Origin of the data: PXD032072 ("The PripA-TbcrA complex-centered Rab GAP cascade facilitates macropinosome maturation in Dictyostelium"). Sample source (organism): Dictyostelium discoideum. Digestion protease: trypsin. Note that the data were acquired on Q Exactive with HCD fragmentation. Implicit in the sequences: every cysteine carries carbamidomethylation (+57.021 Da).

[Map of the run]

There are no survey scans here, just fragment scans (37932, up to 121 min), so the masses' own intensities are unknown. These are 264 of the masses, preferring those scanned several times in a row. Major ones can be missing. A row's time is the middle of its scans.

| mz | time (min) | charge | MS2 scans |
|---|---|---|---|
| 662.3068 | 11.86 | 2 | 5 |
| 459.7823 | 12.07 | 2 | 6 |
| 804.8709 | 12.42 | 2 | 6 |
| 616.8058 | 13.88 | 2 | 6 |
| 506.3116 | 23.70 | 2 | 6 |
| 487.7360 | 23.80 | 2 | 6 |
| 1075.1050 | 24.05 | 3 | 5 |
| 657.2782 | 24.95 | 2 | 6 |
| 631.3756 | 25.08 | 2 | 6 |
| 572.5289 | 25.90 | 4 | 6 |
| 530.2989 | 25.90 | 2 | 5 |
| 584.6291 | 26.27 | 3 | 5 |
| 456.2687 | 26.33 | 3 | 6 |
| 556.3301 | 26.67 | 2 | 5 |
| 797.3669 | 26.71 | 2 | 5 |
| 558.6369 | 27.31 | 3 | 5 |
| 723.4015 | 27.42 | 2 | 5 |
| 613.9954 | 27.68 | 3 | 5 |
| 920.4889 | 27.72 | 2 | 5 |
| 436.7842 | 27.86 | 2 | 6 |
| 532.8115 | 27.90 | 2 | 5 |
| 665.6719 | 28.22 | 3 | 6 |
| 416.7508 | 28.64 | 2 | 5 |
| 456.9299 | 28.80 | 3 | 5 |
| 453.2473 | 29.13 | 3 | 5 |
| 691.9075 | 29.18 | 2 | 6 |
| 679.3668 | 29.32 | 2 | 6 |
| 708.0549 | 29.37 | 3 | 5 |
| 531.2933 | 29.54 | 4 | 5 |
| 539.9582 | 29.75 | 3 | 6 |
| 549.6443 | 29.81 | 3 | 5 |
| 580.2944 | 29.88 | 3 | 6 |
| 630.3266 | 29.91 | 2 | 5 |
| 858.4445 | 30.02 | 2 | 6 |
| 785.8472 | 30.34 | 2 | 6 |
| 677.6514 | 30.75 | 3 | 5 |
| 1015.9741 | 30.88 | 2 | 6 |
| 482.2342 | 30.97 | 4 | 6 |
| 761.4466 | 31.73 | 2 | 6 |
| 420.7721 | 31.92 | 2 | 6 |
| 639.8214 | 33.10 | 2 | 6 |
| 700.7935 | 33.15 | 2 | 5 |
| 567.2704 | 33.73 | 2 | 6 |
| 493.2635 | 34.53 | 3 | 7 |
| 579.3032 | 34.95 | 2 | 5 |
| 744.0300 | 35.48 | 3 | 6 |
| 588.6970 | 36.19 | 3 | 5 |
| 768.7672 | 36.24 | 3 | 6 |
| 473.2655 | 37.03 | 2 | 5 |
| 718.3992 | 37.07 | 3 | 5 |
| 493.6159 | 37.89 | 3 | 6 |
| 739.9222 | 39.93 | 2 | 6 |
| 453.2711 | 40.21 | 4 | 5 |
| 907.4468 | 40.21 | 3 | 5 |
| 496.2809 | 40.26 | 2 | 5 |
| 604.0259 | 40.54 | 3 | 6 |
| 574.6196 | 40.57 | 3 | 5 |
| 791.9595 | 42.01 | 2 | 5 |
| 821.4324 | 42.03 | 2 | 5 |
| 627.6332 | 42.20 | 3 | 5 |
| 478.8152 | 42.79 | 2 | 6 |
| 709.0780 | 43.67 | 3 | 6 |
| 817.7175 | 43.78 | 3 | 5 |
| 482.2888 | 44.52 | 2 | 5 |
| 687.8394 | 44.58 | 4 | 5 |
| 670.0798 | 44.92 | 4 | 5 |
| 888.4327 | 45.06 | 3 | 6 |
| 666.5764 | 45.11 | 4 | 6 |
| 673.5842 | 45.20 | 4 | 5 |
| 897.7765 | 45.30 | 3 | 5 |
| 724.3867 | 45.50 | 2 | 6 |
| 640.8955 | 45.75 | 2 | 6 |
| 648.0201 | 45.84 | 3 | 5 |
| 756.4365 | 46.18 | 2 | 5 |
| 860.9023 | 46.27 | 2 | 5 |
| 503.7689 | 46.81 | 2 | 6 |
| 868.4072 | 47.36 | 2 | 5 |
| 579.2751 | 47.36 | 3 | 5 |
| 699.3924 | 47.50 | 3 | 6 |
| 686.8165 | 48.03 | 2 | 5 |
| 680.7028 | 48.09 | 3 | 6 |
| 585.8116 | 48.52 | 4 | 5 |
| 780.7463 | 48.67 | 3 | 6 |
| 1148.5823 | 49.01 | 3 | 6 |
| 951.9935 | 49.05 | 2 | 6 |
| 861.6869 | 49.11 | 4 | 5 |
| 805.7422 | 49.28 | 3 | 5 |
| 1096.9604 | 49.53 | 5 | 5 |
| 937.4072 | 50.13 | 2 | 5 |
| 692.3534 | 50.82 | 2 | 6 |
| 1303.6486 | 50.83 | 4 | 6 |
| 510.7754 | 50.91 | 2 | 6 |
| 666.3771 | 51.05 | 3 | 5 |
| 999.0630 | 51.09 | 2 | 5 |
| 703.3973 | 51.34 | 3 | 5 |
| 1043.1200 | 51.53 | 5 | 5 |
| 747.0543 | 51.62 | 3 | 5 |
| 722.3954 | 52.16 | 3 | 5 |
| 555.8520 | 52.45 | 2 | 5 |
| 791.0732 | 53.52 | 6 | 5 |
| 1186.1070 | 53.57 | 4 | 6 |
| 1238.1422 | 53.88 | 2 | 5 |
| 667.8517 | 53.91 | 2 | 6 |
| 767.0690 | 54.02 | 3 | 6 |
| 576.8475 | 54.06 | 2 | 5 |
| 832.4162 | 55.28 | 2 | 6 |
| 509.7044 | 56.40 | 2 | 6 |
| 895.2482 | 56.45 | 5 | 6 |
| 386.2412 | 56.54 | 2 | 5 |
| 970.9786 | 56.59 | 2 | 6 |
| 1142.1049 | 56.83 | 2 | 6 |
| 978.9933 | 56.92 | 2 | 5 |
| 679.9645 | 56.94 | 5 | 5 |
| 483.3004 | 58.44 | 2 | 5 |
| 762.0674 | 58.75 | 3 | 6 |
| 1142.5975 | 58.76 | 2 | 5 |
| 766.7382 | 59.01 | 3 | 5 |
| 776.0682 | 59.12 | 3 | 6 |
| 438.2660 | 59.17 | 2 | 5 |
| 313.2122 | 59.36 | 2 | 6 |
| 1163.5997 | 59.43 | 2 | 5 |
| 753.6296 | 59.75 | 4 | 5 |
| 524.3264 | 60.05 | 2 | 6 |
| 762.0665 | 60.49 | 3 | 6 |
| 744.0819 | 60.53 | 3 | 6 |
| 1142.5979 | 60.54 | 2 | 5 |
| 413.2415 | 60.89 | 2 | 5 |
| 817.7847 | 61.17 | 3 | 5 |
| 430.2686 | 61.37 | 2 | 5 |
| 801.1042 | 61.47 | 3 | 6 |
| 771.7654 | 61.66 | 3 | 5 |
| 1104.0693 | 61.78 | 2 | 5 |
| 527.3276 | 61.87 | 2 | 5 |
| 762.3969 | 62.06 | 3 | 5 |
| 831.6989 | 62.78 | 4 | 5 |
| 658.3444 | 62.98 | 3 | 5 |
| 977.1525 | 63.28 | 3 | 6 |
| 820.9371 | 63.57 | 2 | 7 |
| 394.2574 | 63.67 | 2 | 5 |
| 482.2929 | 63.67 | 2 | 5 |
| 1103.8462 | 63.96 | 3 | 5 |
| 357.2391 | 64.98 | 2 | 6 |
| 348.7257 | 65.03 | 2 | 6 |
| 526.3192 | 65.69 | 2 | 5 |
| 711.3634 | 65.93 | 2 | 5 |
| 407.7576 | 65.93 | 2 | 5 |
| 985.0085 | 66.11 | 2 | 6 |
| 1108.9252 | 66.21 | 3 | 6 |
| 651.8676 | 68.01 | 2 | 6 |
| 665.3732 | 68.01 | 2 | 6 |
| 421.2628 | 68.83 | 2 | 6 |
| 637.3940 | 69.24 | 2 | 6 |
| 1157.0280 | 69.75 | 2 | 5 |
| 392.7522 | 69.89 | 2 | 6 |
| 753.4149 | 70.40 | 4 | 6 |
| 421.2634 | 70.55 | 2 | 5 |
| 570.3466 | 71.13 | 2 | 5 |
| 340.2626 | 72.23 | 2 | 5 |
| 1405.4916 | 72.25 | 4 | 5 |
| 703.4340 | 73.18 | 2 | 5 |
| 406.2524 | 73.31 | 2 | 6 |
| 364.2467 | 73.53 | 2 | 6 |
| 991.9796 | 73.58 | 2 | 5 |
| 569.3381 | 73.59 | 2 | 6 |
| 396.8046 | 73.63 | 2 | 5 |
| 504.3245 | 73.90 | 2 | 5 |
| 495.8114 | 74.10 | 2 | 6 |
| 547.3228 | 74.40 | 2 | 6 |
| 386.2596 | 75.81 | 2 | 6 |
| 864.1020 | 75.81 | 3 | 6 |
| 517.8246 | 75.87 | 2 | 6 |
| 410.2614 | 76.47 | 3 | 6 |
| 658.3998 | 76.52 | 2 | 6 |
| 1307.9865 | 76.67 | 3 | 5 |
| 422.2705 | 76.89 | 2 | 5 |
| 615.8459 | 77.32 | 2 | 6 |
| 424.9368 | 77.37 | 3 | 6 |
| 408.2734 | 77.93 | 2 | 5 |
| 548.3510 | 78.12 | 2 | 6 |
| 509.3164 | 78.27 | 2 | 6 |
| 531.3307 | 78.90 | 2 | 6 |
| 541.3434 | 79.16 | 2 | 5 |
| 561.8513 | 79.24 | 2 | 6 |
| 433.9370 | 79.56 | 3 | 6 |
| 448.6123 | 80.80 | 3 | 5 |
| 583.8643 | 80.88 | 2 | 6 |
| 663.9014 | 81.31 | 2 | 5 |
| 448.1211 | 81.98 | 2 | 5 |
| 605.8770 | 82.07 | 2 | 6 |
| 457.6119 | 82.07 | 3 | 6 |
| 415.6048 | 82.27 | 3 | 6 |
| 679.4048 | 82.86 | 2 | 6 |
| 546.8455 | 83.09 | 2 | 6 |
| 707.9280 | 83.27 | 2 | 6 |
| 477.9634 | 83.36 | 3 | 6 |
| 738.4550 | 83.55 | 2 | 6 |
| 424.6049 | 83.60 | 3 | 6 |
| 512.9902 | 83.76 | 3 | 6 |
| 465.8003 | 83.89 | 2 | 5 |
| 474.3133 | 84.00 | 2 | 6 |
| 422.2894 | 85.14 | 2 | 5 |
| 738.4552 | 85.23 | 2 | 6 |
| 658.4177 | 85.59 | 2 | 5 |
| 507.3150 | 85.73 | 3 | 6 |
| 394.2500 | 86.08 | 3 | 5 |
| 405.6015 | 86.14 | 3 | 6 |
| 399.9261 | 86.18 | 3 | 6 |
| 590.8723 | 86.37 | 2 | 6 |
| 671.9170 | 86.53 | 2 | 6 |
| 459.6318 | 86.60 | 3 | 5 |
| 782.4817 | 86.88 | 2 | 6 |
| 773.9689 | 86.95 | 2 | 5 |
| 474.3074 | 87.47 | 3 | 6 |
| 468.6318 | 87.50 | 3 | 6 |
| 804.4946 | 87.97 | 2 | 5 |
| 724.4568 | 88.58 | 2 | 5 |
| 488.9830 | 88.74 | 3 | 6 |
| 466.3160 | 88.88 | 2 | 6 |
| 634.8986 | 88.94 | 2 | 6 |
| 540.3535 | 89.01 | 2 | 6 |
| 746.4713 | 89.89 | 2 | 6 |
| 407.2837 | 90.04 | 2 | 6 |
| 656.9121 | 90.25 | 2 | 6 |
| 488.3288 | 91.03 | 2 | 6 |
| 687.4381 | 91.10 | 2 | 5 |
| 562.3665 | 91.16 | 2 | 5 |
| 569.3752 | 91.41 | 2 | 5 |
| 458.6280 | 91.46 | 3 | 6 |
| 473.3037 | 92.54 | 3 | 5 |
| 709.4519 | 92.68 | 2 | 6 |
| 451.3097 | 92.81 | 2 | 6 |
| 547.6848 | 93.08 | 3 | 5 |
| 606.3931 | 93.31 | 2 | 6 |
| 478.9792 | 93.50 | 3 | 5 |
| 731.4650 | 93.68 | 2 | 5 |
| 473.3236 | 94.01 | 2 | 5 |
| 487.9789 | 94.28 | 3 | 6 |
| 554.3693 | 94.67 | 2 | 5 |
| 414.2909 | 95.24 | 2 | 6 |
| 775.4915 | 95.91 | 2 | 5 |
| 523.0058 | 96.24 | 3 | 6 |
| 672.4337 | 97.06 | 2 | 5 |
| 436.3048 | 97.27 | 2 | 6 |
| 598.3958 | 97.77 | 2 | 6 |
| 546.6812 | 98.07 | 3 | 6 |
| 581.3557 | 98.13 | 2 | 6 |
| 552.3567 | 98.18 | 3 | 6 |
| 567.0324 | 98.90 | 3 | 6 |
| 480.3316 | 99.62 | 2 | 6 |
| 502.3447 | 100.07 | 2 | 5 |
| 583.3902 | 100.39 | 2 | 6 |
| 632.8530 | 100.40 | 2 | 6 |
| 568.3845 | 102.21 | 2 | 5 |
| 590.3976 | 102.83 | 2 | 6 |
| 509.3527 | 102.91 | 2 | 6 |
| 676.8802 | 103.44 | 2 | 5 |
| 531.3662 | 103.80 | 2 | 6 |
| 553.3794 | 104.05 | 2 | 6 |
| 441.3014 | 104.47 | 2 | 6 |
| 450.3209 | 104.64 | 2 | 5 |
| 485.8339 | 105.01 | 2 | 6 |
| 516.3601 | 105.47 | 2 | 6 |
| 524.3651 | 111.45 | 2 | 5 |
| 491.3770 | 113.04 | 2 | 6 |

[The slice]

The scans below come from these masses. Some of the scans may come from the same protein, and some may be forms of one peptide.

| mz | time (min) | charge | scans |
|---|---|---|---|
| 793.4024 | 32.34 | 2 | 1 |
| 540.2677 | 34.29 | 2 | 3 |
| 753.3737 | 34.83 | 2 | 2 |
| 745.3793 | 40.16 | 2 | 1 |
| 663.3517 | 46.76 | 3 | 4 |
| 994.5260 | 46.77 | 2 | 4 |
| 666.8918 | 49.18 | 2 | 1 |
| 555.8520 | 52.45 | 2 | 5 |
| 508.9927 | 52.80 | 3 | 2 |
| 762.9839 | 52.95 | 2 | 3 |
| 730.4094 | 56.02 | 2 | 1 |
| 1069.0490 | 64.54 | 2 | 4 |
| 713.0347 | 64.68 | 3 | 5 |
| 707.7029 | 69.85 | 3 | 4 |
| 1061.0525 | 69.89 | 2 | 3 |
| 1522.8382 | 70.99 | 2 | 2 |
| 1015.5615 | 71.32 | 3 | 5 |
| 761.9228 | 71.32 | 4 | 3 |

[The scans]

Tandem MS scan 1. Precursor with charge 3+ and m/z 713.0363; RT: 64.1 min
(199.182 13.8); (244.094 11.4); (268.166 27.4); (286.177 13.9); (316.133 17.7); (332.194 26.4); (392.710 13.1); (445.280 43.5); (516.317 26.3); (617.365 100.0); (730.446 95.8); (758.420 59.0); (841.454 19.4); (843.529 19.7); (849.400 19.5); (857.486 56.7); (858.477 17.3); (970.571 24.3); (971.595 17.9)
ID: VSVM(+15.99)SITDAGDSDILTALNAK, probability 90%
From: Large ribosomal subunit protein eL30 (rpl30, Q55BS9)
Peak assignments:
617.365,y6
730.446,y7
445.280,y4
268.166,b3-H2O
332.194,y3
516.317,y5
843.529,y8
849.400,b8
286.177,b3
244.094,internal DAG

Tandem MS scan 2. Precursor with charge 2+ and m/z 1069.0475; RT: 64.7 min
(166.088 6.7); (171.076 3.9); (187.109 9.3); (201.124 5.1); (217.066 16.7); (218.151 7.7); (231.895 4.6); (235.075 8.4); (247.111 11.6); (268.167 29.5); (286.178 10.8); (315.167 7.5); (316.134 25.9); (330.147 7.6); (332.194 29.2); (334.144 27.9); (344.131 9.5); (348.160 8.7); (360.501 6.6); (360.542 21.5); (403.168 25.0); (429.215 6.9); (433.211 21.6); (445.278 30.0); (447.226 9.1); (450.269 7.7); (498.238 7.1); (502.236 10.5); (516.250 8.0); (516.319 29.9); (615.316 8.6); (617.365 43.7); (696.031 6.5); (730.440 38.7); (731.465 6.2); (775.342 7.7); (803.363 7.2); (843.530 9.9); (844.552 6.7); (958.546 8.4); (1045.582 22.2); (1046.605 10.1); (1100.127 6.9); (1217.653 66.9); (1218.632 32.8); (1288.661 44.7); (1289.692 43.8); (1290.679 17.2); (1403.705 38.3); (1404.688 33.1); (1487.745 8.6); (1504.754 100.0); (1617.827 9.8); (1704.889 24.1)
Same neutral mass as scan 1, in a different charge state. Recurring here: scan 1's b3, y3, y4, y5, y6, y7 and y8.
ID: VSVM(+15.99)SITDAGDSDILTALNAK, probability 99%
From: Large ribosomal subunit protein eL30 (rpl30, Q55BS9)
Peak assignments:
1504.754,y15
1217.653,y12
1288.661,y13
617.365,y6
730.440,y7
1403.705,y14
445.278,y4
516.319,y5
268.167,b3-H2O
332.194,y3
334.144,internal SVM(+15.99)
316.134,internal SVM(+15.99)-H2O
1704.889,y17
1045.582,y10
433.211,b4
217.066,internal M(+15.99)S-H2O
247.111,internal VM(+15.99)
286.178,b3
502.236,b5-H2O
843.530,y8
1617.827,y16
187.109,b2
447.226,internal VM(+15.99)SI
348.160,internal M(+15.99)SI
1487.745,y15-NH3
615.316,b6-H2O
958.546,y9
235.075,internal M(+15.99)S
218.151,y2
330.147,internal M(+15.99)SI-H2O
315.167,y3-NH3
201.124,y2-NH3

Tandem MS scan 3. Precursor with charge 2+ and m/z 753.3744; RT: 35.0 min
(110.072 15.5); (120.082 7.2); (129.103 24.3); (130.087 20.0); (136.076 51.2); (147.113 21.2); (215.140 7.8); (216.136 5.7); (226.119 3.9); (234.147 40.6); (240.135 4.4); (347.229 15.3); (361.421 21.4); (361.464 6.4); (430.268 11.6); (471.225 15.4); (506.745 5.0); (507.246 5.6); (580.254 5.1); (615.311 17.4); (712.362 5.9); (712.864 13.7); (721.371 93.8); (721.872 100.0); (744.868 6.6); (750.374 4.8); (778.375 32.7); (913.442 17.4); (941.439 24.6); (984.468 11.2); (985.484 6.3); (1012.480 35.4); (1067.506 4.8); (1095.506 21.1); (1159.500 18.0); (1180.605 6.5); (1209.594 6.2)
ID: RSEIEYYAM(+15.99)LSK, probability 99%
From: Large ribosomal subunit protein eL30 (rpl30, Q55BS9)
Peak assignments:
721.872,precursor-CH4SO++ M+1
721.371,precursor-CH4SO++
136.076,imm(Y)
234.147,y2
1012.480,b8
778.375,b6
941.439,b7
129.103,y1-H2O
147.113,y1
1095.506,b9-CH4SO
130.087,y1-NH3
1159.500,b9
615.311,b5
913.442,a7
471.225,b7++
347.229,y3
430.268,y4-CH4SO
744.868,precursor-NH3++
216.136,y2-H2O
507.246,b8++ M+1
580.254,b9++
506.745,b8++

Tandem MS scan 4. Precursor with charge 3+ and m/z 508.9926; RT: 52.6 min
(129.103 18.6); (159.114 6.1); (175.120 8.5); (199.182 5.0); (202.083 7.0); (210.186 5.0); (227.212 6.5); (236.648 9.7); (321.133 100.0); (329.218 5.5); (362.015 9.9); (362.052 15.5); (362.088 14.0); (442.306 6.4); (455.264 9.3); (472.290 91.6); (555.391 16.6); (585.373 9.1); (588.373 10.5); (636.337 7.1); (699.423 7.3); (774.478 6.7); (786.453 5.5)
ID: SKLILLASNLPSIR, probability 99%
From: Large ribosomal subunit protein eL30 (rpl30, Q55BS9)
Peak assignments:
472.290,y4
555.391,b5
236.648,y4++
455.264,y4-NH3
585.373,y5
175.120,y1
699.423,y6
202.083,internal SN
442.306,b4
329.218,b3
786.453,y7

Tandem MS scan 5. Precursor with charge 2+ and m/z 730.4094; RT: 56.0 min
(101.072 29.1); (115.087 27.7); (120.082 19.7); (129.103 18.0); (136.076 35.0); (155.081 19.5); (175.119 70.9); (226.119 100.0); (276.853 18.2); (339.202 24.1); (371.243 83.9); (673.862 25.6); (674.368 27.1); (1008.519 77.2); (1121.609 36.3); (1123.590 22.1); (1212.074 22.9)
ID: IPQLNYNFVPVR, probability 85%
From: FYVE-type domain-containing protein (DDB_G0286231, Q54M34)
Peak assignments:
226.119,internal PQ
371.243,y3
1008.519,y8
175.119,y1
1121.609,y9
136.076,imm(Y)
101.072,imm(Q)
674.368,y11++ M+1
673.862,y11++
339.202,b3
120.082,imm(F)

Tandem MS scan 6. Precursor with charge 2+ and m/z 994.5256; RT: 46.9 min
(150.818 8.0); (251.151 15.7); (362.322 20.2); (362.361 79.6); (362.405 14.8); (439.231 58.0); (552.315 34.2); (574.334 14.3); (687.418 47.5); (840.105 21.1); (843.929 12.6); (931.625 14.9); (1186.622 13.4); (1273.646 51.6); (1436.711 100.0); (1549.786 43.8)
ID: TTVHLYSGNNVDLGTALGR, probability 90%
From: Large ribosomal subunit protein eL30 (rpl30, Q55BS9)
Peak assignments:
1436.711,y14
439.231,b4
1273.646,y13
687.418,y7
1549.786,y15
552.315,b5
251.151,internal HL
574.334,y6
1186.622,y12
843.929,y16++

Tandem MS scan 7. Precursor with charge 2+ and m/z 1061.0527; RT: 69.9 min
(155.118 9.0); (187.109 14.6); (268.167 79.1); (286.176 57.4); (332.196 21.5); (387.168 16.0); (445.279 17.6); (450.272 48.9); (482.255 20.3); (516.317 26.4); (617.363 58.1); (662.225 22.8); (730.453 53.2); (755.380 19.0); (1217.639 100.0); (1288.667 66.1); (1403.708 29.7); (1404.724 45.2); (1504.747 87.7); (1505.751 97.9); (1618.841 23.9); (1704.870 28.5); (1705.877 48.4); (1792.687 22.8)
Relative to scan 2, the neutral mass is about 15.99 Da lighter. Recurring here: scan 2's y4, y5, y6, y7, y12, y13, y14 and y17.
ID: VSVMSITDAGDSDILTALNAK, probability 99%
From: Large ribosomal subunit protein eL30 (rpl30, Q55BS9)
Peak assignments:
1217.639,y12
1505.751,b15 M+1
1504.747,b15
268.167,b3-H2O
1288.667,y13
617.363,y6
286.176,b3
730.453,y7
1705.877,y17 M+1
1403.708,y14
1704.870,y17
516.317,y5
332.196,y3
445.279,y4
187.109,b2

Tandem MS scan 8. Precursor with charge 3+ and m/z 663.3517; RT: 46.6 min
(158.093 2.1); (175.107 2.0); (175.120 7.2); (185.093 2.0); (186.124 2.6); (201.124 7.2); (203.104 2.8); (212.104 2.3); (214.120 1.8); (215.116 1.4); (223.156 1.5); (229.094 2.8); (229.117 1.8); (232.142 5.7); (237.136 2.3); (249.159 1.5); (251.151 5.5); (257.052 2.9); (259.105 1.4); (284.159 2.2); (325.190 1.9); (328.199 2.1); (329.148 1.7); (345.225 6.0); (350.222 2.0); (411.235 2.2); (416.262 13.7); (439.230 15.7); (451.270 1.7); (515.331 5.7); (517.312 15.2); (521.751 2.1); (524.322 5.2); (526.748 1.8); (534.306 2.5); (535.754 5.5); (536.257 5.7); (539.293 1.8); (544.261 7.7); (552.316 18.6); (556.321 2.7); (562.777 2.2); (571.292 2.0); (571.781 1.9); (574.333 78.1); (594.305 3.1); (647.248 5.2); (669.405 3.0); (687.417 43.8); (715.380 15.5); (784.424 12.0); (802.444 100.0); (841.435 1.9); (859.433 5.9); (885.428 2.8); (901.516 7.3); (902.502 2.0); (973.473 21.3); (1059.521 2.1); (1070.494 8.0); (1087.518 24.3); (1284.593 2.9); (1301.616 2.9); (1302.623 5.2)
The same neutral mass as scan 6, in a different charge state and at about the same time. The peaks in common include that scan's b4, b5, y6 and y7.
ID: TTVHLYSGNNVDLGTALGR, probability 99%
From: Large ribosomal subunit protein eL30 (rpl30, Q55BS9)
Peak assignments:
802.444,y8
574.333,y6
687.417,y7
1087.518,b10
973.473,b9
552.316,b5
439.230,b4
715.380,b6
517.312,y5
416.262,y4
784.424,y8-H2O
1070.494,b10-NH3
544.261,b10++
901.516,y9
201.124,internal TV
175.120,y1
345.225,y3
859.433,b8
232.142,y2
536.257,b10-NH3++ M+1
251.151,internal HL
535.754,b10-NH3++
524.322,a5
669.405,y7-H2O
1284.593,b12-NH3
1301.616,b12
203.104,b2
229.094,internal NN
556.321,y6-H2O
186.124,internal NV-CO
534.306,b5-H2O
237.136,internal VH
411.235,a4
284.159,b3-H2O
328.199,y3-NH3
1059.521,a10
158.093,y1-NH3
185.093,b2-H2O
175.107,a2
350.222,internal VHL
214.120,internal NV
229.117,internal DL
329.148,internal NVD
451.270,internal TVHL
223.156,internal HL-CO
259.105,internal SGN
215.116,y2-NH3

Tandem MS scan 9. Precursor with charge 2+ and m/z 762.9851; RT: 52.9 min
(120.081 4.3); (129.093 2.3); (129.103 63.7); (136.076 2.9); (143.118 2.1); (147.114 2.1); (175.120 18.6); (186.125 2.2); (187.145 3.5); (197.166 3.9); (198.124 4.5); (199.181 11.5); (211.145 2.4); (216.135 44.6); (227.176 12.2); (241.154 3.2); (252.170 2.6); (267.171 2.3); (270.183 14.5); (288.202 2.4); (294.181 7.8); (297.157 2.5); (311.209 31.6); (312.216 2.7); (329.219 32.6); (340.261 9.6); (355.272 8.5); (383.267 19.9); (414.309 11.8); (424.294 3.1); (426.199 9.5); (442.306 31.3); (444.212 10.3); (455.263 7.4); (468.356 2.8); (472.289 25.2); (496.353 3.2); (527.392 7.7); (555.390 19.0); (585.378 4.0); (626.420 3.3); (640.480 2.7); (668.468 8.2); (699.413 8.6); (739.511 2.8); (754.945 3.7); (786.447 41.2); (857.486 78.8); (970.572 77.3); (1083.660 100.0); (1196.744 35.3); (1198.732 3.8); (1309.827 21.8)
The same neutral mass as scan 4, at another charge and at about the same time. Recurring here: that scan's b3, b4, b5, y1, y4, y5, y6 and y7.
ID: SKLILLASNLPSIR, probability 99%
From: Large ribosomal subunit protein eL30 (rpl30, Q55BS9)
Peak assignments:
1083.660,y10
857.486,y8
970.572,y9
216.135,b2
786.447,y7
1196.744,y11
329.219,b3
311.209,b3-H2O
442.306,b4
472.289,y4
1309.827,y12
555.390,b5
175.120,y1
227.176,internal LI
414.309,a4
199.181,internal LI-CO
340.261,internal LIL
699.413,y6
355.272,internal KLI
668.468,b6
527.392,a5
455.263,y4-NH3
198.124,b2-H2O
585.378,y5
424.294,b4-H2O
468.356,internal KLIL
739.511,b7
640.480,a6
288.202,y2
211.145,internal LP

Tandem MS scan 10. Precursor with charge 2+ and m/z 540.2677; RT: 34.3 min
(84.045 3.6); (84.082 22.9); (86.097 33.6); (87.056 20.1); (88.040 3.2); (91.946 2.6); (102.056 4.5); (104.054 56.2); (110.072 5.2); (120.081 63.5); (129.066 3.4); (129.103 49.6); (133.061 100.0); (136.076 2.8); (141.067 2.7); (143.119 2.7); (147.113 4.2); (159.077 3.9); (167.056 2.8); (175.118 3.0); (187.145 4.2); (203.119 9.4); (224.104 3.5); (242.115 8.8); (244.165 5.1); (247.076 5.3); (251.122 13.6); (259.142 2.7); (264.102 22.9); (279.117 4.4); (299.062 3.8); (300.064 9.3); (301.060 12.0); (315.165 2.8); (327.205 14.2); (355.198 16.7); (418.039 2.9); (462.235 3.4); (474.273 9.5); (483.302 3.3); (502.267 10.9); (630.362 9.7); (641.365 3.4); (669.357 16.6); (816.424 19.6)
ID: GEKPSGLFMN, probability 90%
From: Uncharacterized protein (DDB_G0275243, Q554H6)
Peak assignments:
133.061,y1
120.081,imm(F)
104.054,imm(M)
86.097,imm(L/I)
84.082,imm(K-NH3)
264.102,y2
87.056,imm(N)
816.424,b8
355.198,internal EKP
669.357,b7
251.122,internal FM-CO
502.267,internal PSGLF
242.115,internal PSG
247.076,y2-NH3
102.056,imm(E)
279.117,internal FM
159.077,a2
84.045,imm(E-H2O)
224.104,internal PSG-H2O
641.365,a7
315.165,b3

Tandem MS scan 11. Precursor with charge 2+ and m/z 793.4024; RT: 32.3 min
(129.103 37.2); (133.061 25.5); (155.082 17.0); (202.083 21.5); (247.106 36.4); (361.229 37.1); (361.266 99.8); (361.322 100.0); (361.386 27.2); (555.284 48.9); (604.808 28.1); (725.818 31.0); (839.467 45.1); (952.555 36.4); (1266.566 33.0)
ID: KLESNPGLLSNEGNN, probability 90%
From: Ras-related protein Rab-2B (rab2B, Q559X6)
Peak assignments:
555.284,b5-NH3
839.467,b8
952.555,b9
247.106,y2
133.061,y1

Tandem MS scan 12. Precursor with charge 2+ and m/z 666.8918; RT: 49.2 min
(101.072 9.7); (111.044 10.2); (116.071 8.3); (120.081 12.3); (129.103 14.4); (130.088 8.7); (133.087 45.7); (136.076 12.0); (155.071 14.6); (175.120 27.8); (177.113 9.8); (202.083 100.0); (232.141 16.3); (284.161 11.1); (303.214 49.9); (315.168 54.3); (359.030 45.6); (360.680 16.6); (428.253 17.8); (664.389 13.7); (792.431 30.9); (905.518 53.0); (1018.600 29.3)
ID: SNLLLQFVDKR, probability 99%
From: Ras-related protein Rab-2B (rab2B, Q559X6)
Peak assignments:
202.083,b2
315.168,b3
905.518,y7
303.214,y2
792.431,y6
1018.600,y8
175.120,y1
428.253,b4
664.389,y5
120.081,imm(F)
101.072,imm(Q)

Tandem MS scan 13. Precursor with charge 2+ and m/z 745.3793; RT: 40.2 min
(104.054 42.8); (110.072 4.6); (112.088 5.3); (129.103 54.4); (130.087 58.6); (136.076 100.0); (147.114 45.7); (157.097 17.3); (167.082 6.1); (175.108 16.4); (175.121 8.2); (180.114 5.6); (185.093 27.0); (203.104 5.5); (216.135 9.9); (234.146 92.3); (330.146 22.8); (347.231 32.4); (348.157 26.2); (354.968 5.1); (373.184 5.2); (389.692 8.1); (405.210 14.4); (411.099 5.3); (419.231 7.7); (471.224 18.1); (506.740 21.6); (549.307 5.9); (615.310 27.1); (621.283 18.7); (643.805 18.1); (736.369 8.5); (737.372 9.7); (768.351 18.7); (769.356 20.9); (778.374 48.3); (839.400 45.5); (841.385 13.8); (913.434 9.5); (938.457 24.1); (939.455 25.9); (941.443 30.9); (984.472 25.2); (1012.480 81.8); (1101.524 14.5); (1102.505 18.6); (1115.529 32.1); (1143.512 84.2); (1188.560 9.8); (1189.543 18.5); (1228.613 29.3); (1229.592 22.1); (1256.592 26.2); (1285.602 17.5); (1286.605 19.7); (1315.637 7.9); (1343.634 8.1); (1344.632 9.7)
Relative to scan 3, the neutral mass is about 15.99 Da lighter. Recurring here: scan 3's b6, b7, b7++, b8, b8++, y1, y2 and y3. Moved by the same mass: scan 3's b9 to 1143.512.
ID: RSEIEYYAMLSK, probability 99%
From: Large ribosomal subunit protein eL30 (rpl30, Q55BS9)
Peak assignments:
136.076,imm(Y)
234.146,y2
1143.512,b9
1012.480,b8
130.087,y1-NH3
129.103,y1-H2O
778.374,b6
147.114,y1
104.054,imm(M)
347.231,y3
1115.529,a9
941.443,b7
1228.613,a10
615.310,b5
1256.592,b10
1229.592,y10-NH3
506.740,b8++
471.224,b7++
216.135,y2-H2O
1344.632,b11 M+1
736.369,precursor-H2O++
1343.634,b11
389.692,b6++
1315.637,y11-H2O
549.307,y5
112.088,imm(R-NH3)
373.184,b3

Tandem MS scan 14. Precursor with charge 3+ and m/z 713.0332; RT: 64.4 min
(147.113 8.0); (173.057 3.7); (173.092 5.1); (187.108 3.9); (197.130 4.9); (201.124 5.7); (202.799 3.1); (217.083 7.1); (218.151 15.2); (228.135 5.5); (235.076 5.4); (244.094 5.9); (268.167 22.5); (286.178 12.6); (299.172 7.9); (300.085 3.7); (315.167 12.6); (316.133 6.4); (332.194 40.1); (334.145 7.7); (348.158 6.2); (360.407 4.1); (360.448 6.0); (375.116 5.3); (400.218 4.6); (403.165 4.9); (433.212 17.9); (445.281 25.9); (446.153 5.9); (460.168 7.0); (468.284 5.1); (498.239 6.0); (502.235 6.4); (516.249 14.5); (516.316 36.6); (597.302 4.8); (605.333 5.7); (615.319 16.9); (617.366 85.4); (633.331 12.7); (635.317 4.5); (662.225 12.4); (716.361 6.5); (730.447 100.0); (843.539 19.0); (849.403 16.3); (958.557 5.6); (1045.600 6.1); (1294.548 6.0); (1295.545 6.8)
Same neutral mass as scan 2, in a different charge state and at about the same time. Shared peaks include that scan's y3, y4, y5, y6, y7, y8, y9 and y10.
ID: VSVM(+15.99)SITDAGDSDILTALNAK, probability 99%
From: Large ribosomal subunit protein eL30 (rpl30, Q55BS9)
Peak assignments:
730.447,y7
617.366,y6
332.194,y3
516.316,y5
445.281,y4
268.167,b3-H2O
843.539,y8
433.212,b4
615.319,b6-H2O
849.403,b8
218.151,y2
633.331,b6
286.178,b3
315.167,y3-NH3
147.113,y1
299.172,internal ALN
334.145,internal SVM(+15.99)
217.083,internal TD
1295.545,b13 M+1
716.361,b7-H2O
502.235,b5-H2O
316.133,internal SVM(+15.99)-H2O
348.158,internal M(+15.99)SI
1045.600,y10
1294.548,b13
244.094,internal DAG
605.333,a6
201.124,y2-NH3
958.557,y9
228.135,internal LN
235.076,internal M(+15.99)S
375.116,internal GDSD
173.092,internal TA
400.218,internal TALN
187.108,b2
173.057,internal GD

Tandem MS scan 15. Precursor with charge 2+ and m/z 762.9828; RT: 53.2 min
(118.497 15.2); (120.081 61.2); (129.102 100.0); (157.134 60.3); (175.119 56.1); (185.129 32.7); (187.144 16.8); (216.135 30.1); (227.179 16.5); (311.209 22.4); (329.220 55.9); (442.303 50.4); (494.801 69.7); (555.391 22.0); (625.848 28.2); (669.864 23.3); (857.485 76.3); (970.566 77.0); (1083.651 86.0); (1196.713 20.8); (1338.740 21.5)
The same precursor as scan 9 and at about the same time. Shared peaks include that scan's b2, b3, b4, b5, y1, y8, y9 and y10.
ID: SKLILLASNLPSIR, probability 90%
From: Large ribosomal subunit protein eL30 (rpl30, Q55BS9)
Peak assignments:
1083.651,y10
970.566,y9
857.485,y8
157.134,internal LA-CO
175.119,y1
329.220,b3
442.303,b4
185.129,internal LA
216.135,b2
311.209,b3-H2O
555.391,b5
1196.713,y11

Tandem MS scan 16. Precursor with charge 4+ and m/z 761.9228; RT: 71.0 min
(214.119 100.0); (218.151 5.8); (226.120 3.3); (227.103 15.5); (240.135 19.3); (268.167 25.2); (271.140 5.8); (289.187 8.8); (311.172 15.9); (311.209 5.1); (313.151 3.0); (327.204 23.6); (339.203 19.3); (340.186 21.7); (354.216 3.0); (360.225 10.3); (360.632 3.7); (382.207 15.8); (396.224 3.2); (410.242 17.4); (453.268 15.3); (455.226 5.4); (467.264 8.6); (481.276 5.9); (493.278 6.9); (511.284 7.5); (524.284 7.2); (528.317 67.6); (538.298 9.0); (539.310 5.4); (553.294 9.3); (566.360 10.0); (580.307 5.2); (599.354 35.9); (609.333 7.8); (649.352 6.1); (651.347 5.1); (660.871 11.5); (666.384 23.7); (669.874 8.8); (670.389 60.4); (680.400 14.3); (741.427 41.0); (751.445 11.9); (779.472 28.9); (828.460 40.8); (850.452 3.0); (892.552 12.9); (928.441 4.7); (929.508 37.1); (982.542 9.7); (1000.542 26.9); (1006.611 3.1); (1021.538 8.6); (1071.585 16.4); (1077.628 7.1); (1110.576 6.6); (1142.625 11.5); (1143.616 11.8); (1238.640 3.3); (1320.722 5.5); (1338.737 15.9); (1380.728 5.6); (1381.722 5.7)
ID: VNIPELLLNAGSSGAAGAAPVAAATSAAAPAAAAK, probability 99%
From: Large ribosomal subunit protein P1 (rplp1, P22684)
Peak assignments:
214.119,b2
528.317,y6
670.389,y8
741.427,y9
828.460,y10
929.508,y11
599.354,y7
779.472,b7
1000.542,y12
268.167,internal APV
666.384,b6
327.204,b3
340.186,internal IPE
240.135,internal AAP
339.203,internal AAPV
410.242,internal PVAAA
1071.585,y13
311.172,internal AAAP
1338.737,y16
382.207,internal PAAAA
227.103,internal PE
680.400,internal PELLLN
892.552,b8
660.871,y16-H2O++
1142.625,y14
360.225,y4
566.360,internal PELLL
982.542,y12-H2O
553.294,b5
289.187,y3
669.874,y16++
511.284,y6-NH3
1077.628,b10
649.352,b6-NH3
271.140,internal AAGA
218.151,y2
1320.722,y16-H2O

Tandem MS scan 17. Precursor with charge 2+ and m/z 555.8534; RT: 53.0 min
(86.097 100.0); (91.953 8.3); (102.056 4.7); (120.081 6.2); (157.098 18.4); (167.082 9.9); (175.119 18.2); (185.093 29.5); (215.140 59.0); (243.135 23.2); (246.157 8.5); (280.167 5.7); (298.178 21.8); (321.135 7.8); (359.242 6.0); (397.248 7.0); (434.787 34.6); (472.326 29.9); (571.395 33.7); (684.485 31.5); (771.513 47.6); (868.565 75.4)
ID: IEPSLVILAR, probability 99%
From: Ubiquitin-ribosomal protein eL40 fusion protein (ubqB, P14794)
Peak assignments:
86.097,imm(L/I)
868.565,y8
215.140,a2
771.513,y7
434.787,y8++
571.395,y5
684.485,y6
472.326,y4
185.093,internal PS
243.135,b2
298.178,internal PSL
157.098,internal PS-CO
175.119,y1
167.082,internal PS-H2O
246.157,y2
397.248,internal PSLV
359.242,y3
280.167,internal PSL-H2O
102.056,imm(E)

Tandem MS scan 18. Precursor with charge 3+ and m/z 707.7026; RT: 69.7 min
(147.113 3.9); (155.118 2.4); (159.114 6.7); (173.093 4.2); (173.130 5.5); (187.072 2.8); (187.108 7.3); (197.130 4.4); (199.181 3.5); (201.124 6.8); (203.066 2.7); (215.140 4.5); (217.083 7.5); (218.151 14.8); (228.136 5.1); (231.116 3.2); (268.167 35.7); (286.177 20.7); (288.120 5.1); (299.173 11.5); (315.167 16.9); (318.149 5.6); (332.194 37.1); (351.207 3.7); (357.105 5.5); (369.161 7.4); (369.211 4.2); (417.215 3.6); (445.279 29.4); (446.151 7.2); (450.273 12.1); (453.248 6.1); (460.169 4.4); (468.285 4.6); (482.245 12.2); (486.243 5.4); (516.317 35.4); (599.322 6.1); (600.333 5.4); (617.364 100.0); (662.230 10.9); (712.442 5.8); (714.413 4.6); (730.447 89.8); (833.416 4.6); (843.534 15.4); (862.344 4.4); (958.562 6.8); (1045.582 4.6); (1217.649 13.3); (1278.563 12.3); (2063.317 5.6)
Same neutral mass as scan 7, at another charge and at about the same time. Recurring here: that scan's b2, b3, y3, y4, y5, y6, y7 and y12.
ID: VSVMSITDAGDSDILTALNAK, probability 99%
From: Large ribosomal subunit protein eL30 (rpl30, Q55BS9)
Peak assignments:
617.364,y6
730.447,y7
332.194,y3
268.167,b3-H2O
516.317,y5
445.279,y4
286.177,b3
315.167,y3-NH3
843.534,y8
218.151,y2
1217.649,y12
1278.563,b13
299.173,internal ALN
217.083,internal TD
187.108,b2
201.124,y2-NH3
958.562,y9
159.114,a2
599.322,b6-H2O
712.442,y7-H2O
318.149,internal SVM
600.333,y6-NH3
486.243,b5-H2O
228.136,internal LN
288.120,internal TDA
1045.582,y10
833.416,b8
215.140,internal IT
197.130,internal IT-H2O
173.093,internal TA
147.113,y1
417.215,b4
231.116,internal VM
187.072,internal DA
203.066,internal DS

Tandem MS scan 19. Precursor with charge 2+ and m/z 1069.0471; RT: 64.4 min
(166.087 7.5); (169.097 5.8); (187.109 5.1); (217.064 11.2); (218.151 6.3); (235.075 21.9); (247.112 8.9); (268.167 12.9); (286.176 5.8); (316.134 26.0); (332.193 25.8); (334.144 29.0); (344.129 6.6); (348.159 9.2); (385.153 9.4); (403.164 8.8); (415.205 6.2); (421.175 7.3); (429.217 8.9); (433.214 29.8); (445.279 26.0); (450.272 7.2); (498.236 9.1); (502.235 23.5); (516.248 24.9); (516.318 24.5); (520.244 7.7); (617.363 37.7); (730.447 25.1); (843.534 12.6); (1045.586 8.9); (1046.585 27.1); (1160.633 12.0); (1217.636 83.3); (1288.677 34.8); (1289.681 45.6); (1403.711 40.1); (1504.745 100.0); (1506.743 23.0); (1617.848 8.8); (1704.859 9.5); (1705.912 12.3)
The same precursor as scan 2 and at about the same time. The peaks in common include scan 2's y8, y10, y12, y13, y14, y15, y16 and y17.
ID: VSVM(+15.99)SITDAGDSDILTALNAK, probability 99%
From: Large ribosomal subunit protein eL30 (rpl30, Q55BS9)
Peak assignments:
1504.745,y15
1217.636,y12
1289.681,y13 M+1
1403.711,y14
617.363,y6
1288.677,y13
433.214,b4
334.144,internal SVM(+15.99)
445.279,y4
316.134,internal SVM(+15.99)-H2O
332.193,y3
730.447,y7
516.318,y5
502.235,b5-H2O
235.075,internal M(+15.99)S
268.167,b3-H2O
843.534,y8
1160.633,y11
217.064,internal M(+15.99)S-H2O
1704.859,y17
348.159,internal M(+15.99)SI
1045.586,y10
247.112,internal VM(+15.99)
1617.848,y16
520.244,b5
421.175,internal SVM(+15.99)S
218.151,y2
415.205,b4-H2O
286.176,b3
169.097,b2-H2O
187.109,b2

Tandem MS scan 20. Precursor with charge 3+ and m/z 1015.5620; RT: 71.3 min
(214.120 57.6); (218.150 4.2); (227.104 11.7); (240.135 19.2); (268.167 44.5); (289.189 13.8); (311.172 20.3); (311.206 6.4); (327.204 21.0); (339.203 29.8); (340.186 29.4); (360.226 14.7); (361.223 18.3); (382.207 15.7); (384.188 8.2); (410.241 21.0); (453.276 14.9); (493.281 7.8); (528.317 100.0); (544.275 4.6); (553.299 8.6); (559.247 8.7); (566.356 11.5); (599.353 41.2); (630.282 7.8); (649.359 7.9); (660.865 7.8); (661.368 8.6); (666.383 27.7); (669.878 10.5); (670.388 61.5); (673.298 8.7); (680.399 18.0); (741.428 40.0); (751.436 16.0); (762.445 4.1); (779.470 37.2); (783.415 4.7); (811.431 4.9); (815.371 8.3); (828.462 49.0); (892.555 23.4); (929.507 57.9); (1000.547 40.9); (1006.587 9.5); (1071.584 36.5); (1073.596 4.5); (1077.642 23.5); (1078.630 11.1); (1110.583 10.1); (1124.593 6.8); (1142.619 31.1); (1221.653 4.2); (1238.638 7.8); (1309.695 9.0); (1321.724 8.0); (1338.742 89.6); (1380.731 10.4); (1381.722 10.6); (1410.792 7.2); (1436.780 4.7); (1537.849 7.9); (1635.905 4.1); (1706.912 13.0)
The same neutral mass as scan 16, in a different charge state and at about the same time. Shared peaks include that scan's y9, y10, y11, y12, y13, y14, y16 and y16++.
ID: VNIPELLLNAGSSGAAGAAPVAAATSAAAPAAAAK, probability 99%
From: Large ribosomal subunit protein P1 (rplp1, P22684)
Peak assignments:
528.317,y6
1338.742,y16
670.388,y8
929.507,y11
214.120,b2
828.462,y10
268.167,internal APV
599.353,y7
1000.547,y12
741.428,y9
779.470,b7
1071.584,y13
1142.619,y14
339.203,internal AAPV
340.186,internal IPE
666.383,b6
1077.642,b10
892.555,b8
327.204,b3
410.241,internal PVAAA
311.172,internal AAAP
240.135,internal AAP
680.399,internal PELLLN
382.207,internal PAAAA
453.276,internal IPEL
360.226,y4
289.189,y3
1706.912,b19
227.104,internal PE
566.356,internal PELLL
669.878,y16++
1006.587,b9
661.368,y16-NH3++
553.299,b5
1321.724,y16-NH3
649.359,b6-NH3
1537.849,y19
660.865,y16-H2O++
811.431,y10-NH3
1436.780,b15
218.150,y2
762.445,b7-NH3

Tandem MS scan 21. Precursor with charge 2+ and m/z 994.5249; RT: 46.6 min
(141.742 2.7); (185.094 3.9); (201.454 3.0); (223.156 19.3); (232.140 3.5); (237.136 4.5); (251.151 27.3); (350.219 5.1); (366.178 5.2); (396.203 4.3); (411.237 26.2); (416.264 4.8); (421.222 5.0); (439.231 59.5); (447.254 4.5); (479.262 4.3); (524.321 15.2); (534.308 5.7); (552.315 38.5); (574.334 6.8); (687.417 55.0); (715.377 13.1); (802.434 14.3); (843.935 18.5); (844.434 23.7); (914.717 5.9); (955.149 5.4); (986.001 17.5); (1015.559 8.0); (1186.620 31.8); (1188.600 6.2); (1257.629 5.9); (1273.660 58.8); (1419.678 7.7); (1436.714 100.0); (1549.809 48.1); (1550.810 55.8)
The same precursor as scan 6 and at about the same time. Shared peaks include that scan's b5, y6, y7, y12, y13, y14, y15 and y16++.
ID: TTVHLYSGNNVDLGTALGR, probability 99%
From: Large ribosomal subunit protein eL30 (rpl30, Q55BS9)
Peak assignments:
1436.714,y14
439.231,b4
1273.660,y13
1550.810,y15 M+1
687.417,y7
1549.809,y15
552.315,b5
1186.620,y12
251.151,internal HL
411.237,a4
844.434,y16++ M+1
223.156,internal HL-CO
843.935,y16++
986.001,precursor-NH3++
524.321,a5
802.434,y8
715.377,b6
1015.559,y10
1419.678,y14-NH3
574.334,y6
534.308,b5-H2O
350.219,internal VHL
421.222,b4-H2O
416.264,y4
237.136,internal VH
185.094,b2-H2O
232.140,y2

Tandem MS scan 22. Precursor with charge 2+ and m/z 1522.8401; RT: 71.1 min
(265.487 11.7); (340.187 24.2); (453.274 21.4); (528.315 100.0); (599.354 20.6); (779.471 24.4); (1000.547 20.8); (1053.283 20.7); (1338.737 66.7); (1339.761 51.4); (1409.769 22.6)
Same neutral mass as scan 20, in a different charge state and at about the same time. Recurring here: scan 20's b7, y6, y7, y12 and y16.
ID: VNIPELLLNAGSSGAAGAAPVAAATSAAAPAAAAK, probability 60%
From: Large ribosomal subunit protein P1 (rplp1, P22684), if the peptide is right
Peak assignments:
528.315,y6
1338.737,y16
779.471,b7
340.187,internal IPE
1409.769,y17
453.274,internal IPEL
1000.547,y12
599.354,y7

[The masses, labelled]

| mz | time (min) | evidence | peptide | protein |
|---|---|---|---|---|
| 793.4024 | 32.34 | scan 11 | KLESNPGLLSNEGNN | rab2B |
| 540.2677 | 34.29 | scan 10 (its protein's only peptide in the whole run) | GEKPSGLFMN | Uncharacterized protein (Q554H6) (rests on one peptide) |
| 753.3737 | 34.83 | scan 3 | RSEIEYYAM(+15.99)LSK | rpl30 |
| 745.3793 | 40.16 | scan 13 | RSEIEYYAMLSK | rpl30 |
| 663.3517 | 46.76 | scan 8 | TTVHLYSGNNVDLGTALGR | rpl30 |
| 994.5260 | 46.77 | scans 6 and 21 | TTVHLYSGNNVDLGTALGR | rpl30 |
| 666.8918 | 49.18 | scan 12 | SNLLLQFVDKR | rab2B |
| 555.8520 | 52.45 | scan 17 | IEPSLVILAR | ubqB |
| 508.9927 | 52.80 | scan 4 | SKLILLASNLPSIR | rpl30 |
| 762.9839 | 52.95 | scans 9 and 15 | SKLILLASNLPSIR | rpl30 |
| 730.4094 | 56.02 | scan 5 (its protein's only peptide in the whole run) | IPQLNYNFVPVR | FYVE-type domain-containing protein (Q54M34) (rests on one peptide) |
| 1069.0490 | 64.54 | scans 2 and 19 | VSVM(+15.99)SITDAGDSDILTALNAK | rpl30 |
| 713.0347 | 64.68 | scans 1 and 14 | VSVM(+15.99)SITDAGDSDILTALNAK | rpl30 |
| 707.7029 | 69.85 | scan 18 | VSVMSITDAGDSDILTALNAK | rpl30 |
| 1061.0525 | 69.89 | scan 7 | VSVMSITDAGDSDILTALNAK | rpl30 |
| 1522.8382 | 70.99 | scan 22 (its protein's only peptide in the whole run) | VNIPELLLNAGSSGAAGAAPVAAATSAAAPAAAAK (uncertain) | rplp1, if the peptide is right (rests on one peptide) |
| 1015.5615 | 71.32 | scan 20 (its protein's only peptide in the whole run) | VNIPELLLNAGSSGAAGAAPVAAATSAAAPAAAAK | rplp1 (rests on one peptide) |
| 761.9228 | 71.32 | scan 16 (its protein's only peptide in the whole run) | VNIPELLLNAGSSGAAGAAPVAAATSAAAPAAAAK | rplp1 (rests on one peptide) |

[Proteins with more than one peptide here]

- Scans 1, 2, 3, 4, 6, 7, 8, 9, 13, 14, 15, 18, 19 and 21: 4 peptides of Large ribosomal subunit protein eL30 (rpl30, Q55BS9). These scans cover residues 43-87 and 91-111 of its 112 residues.
- Scans 11 and 12: 2 peptides of Ras-related protein Rab-2B (rab2B, Q559X6). These scans cover residues 38-48 and 188-202 of its 202 residues.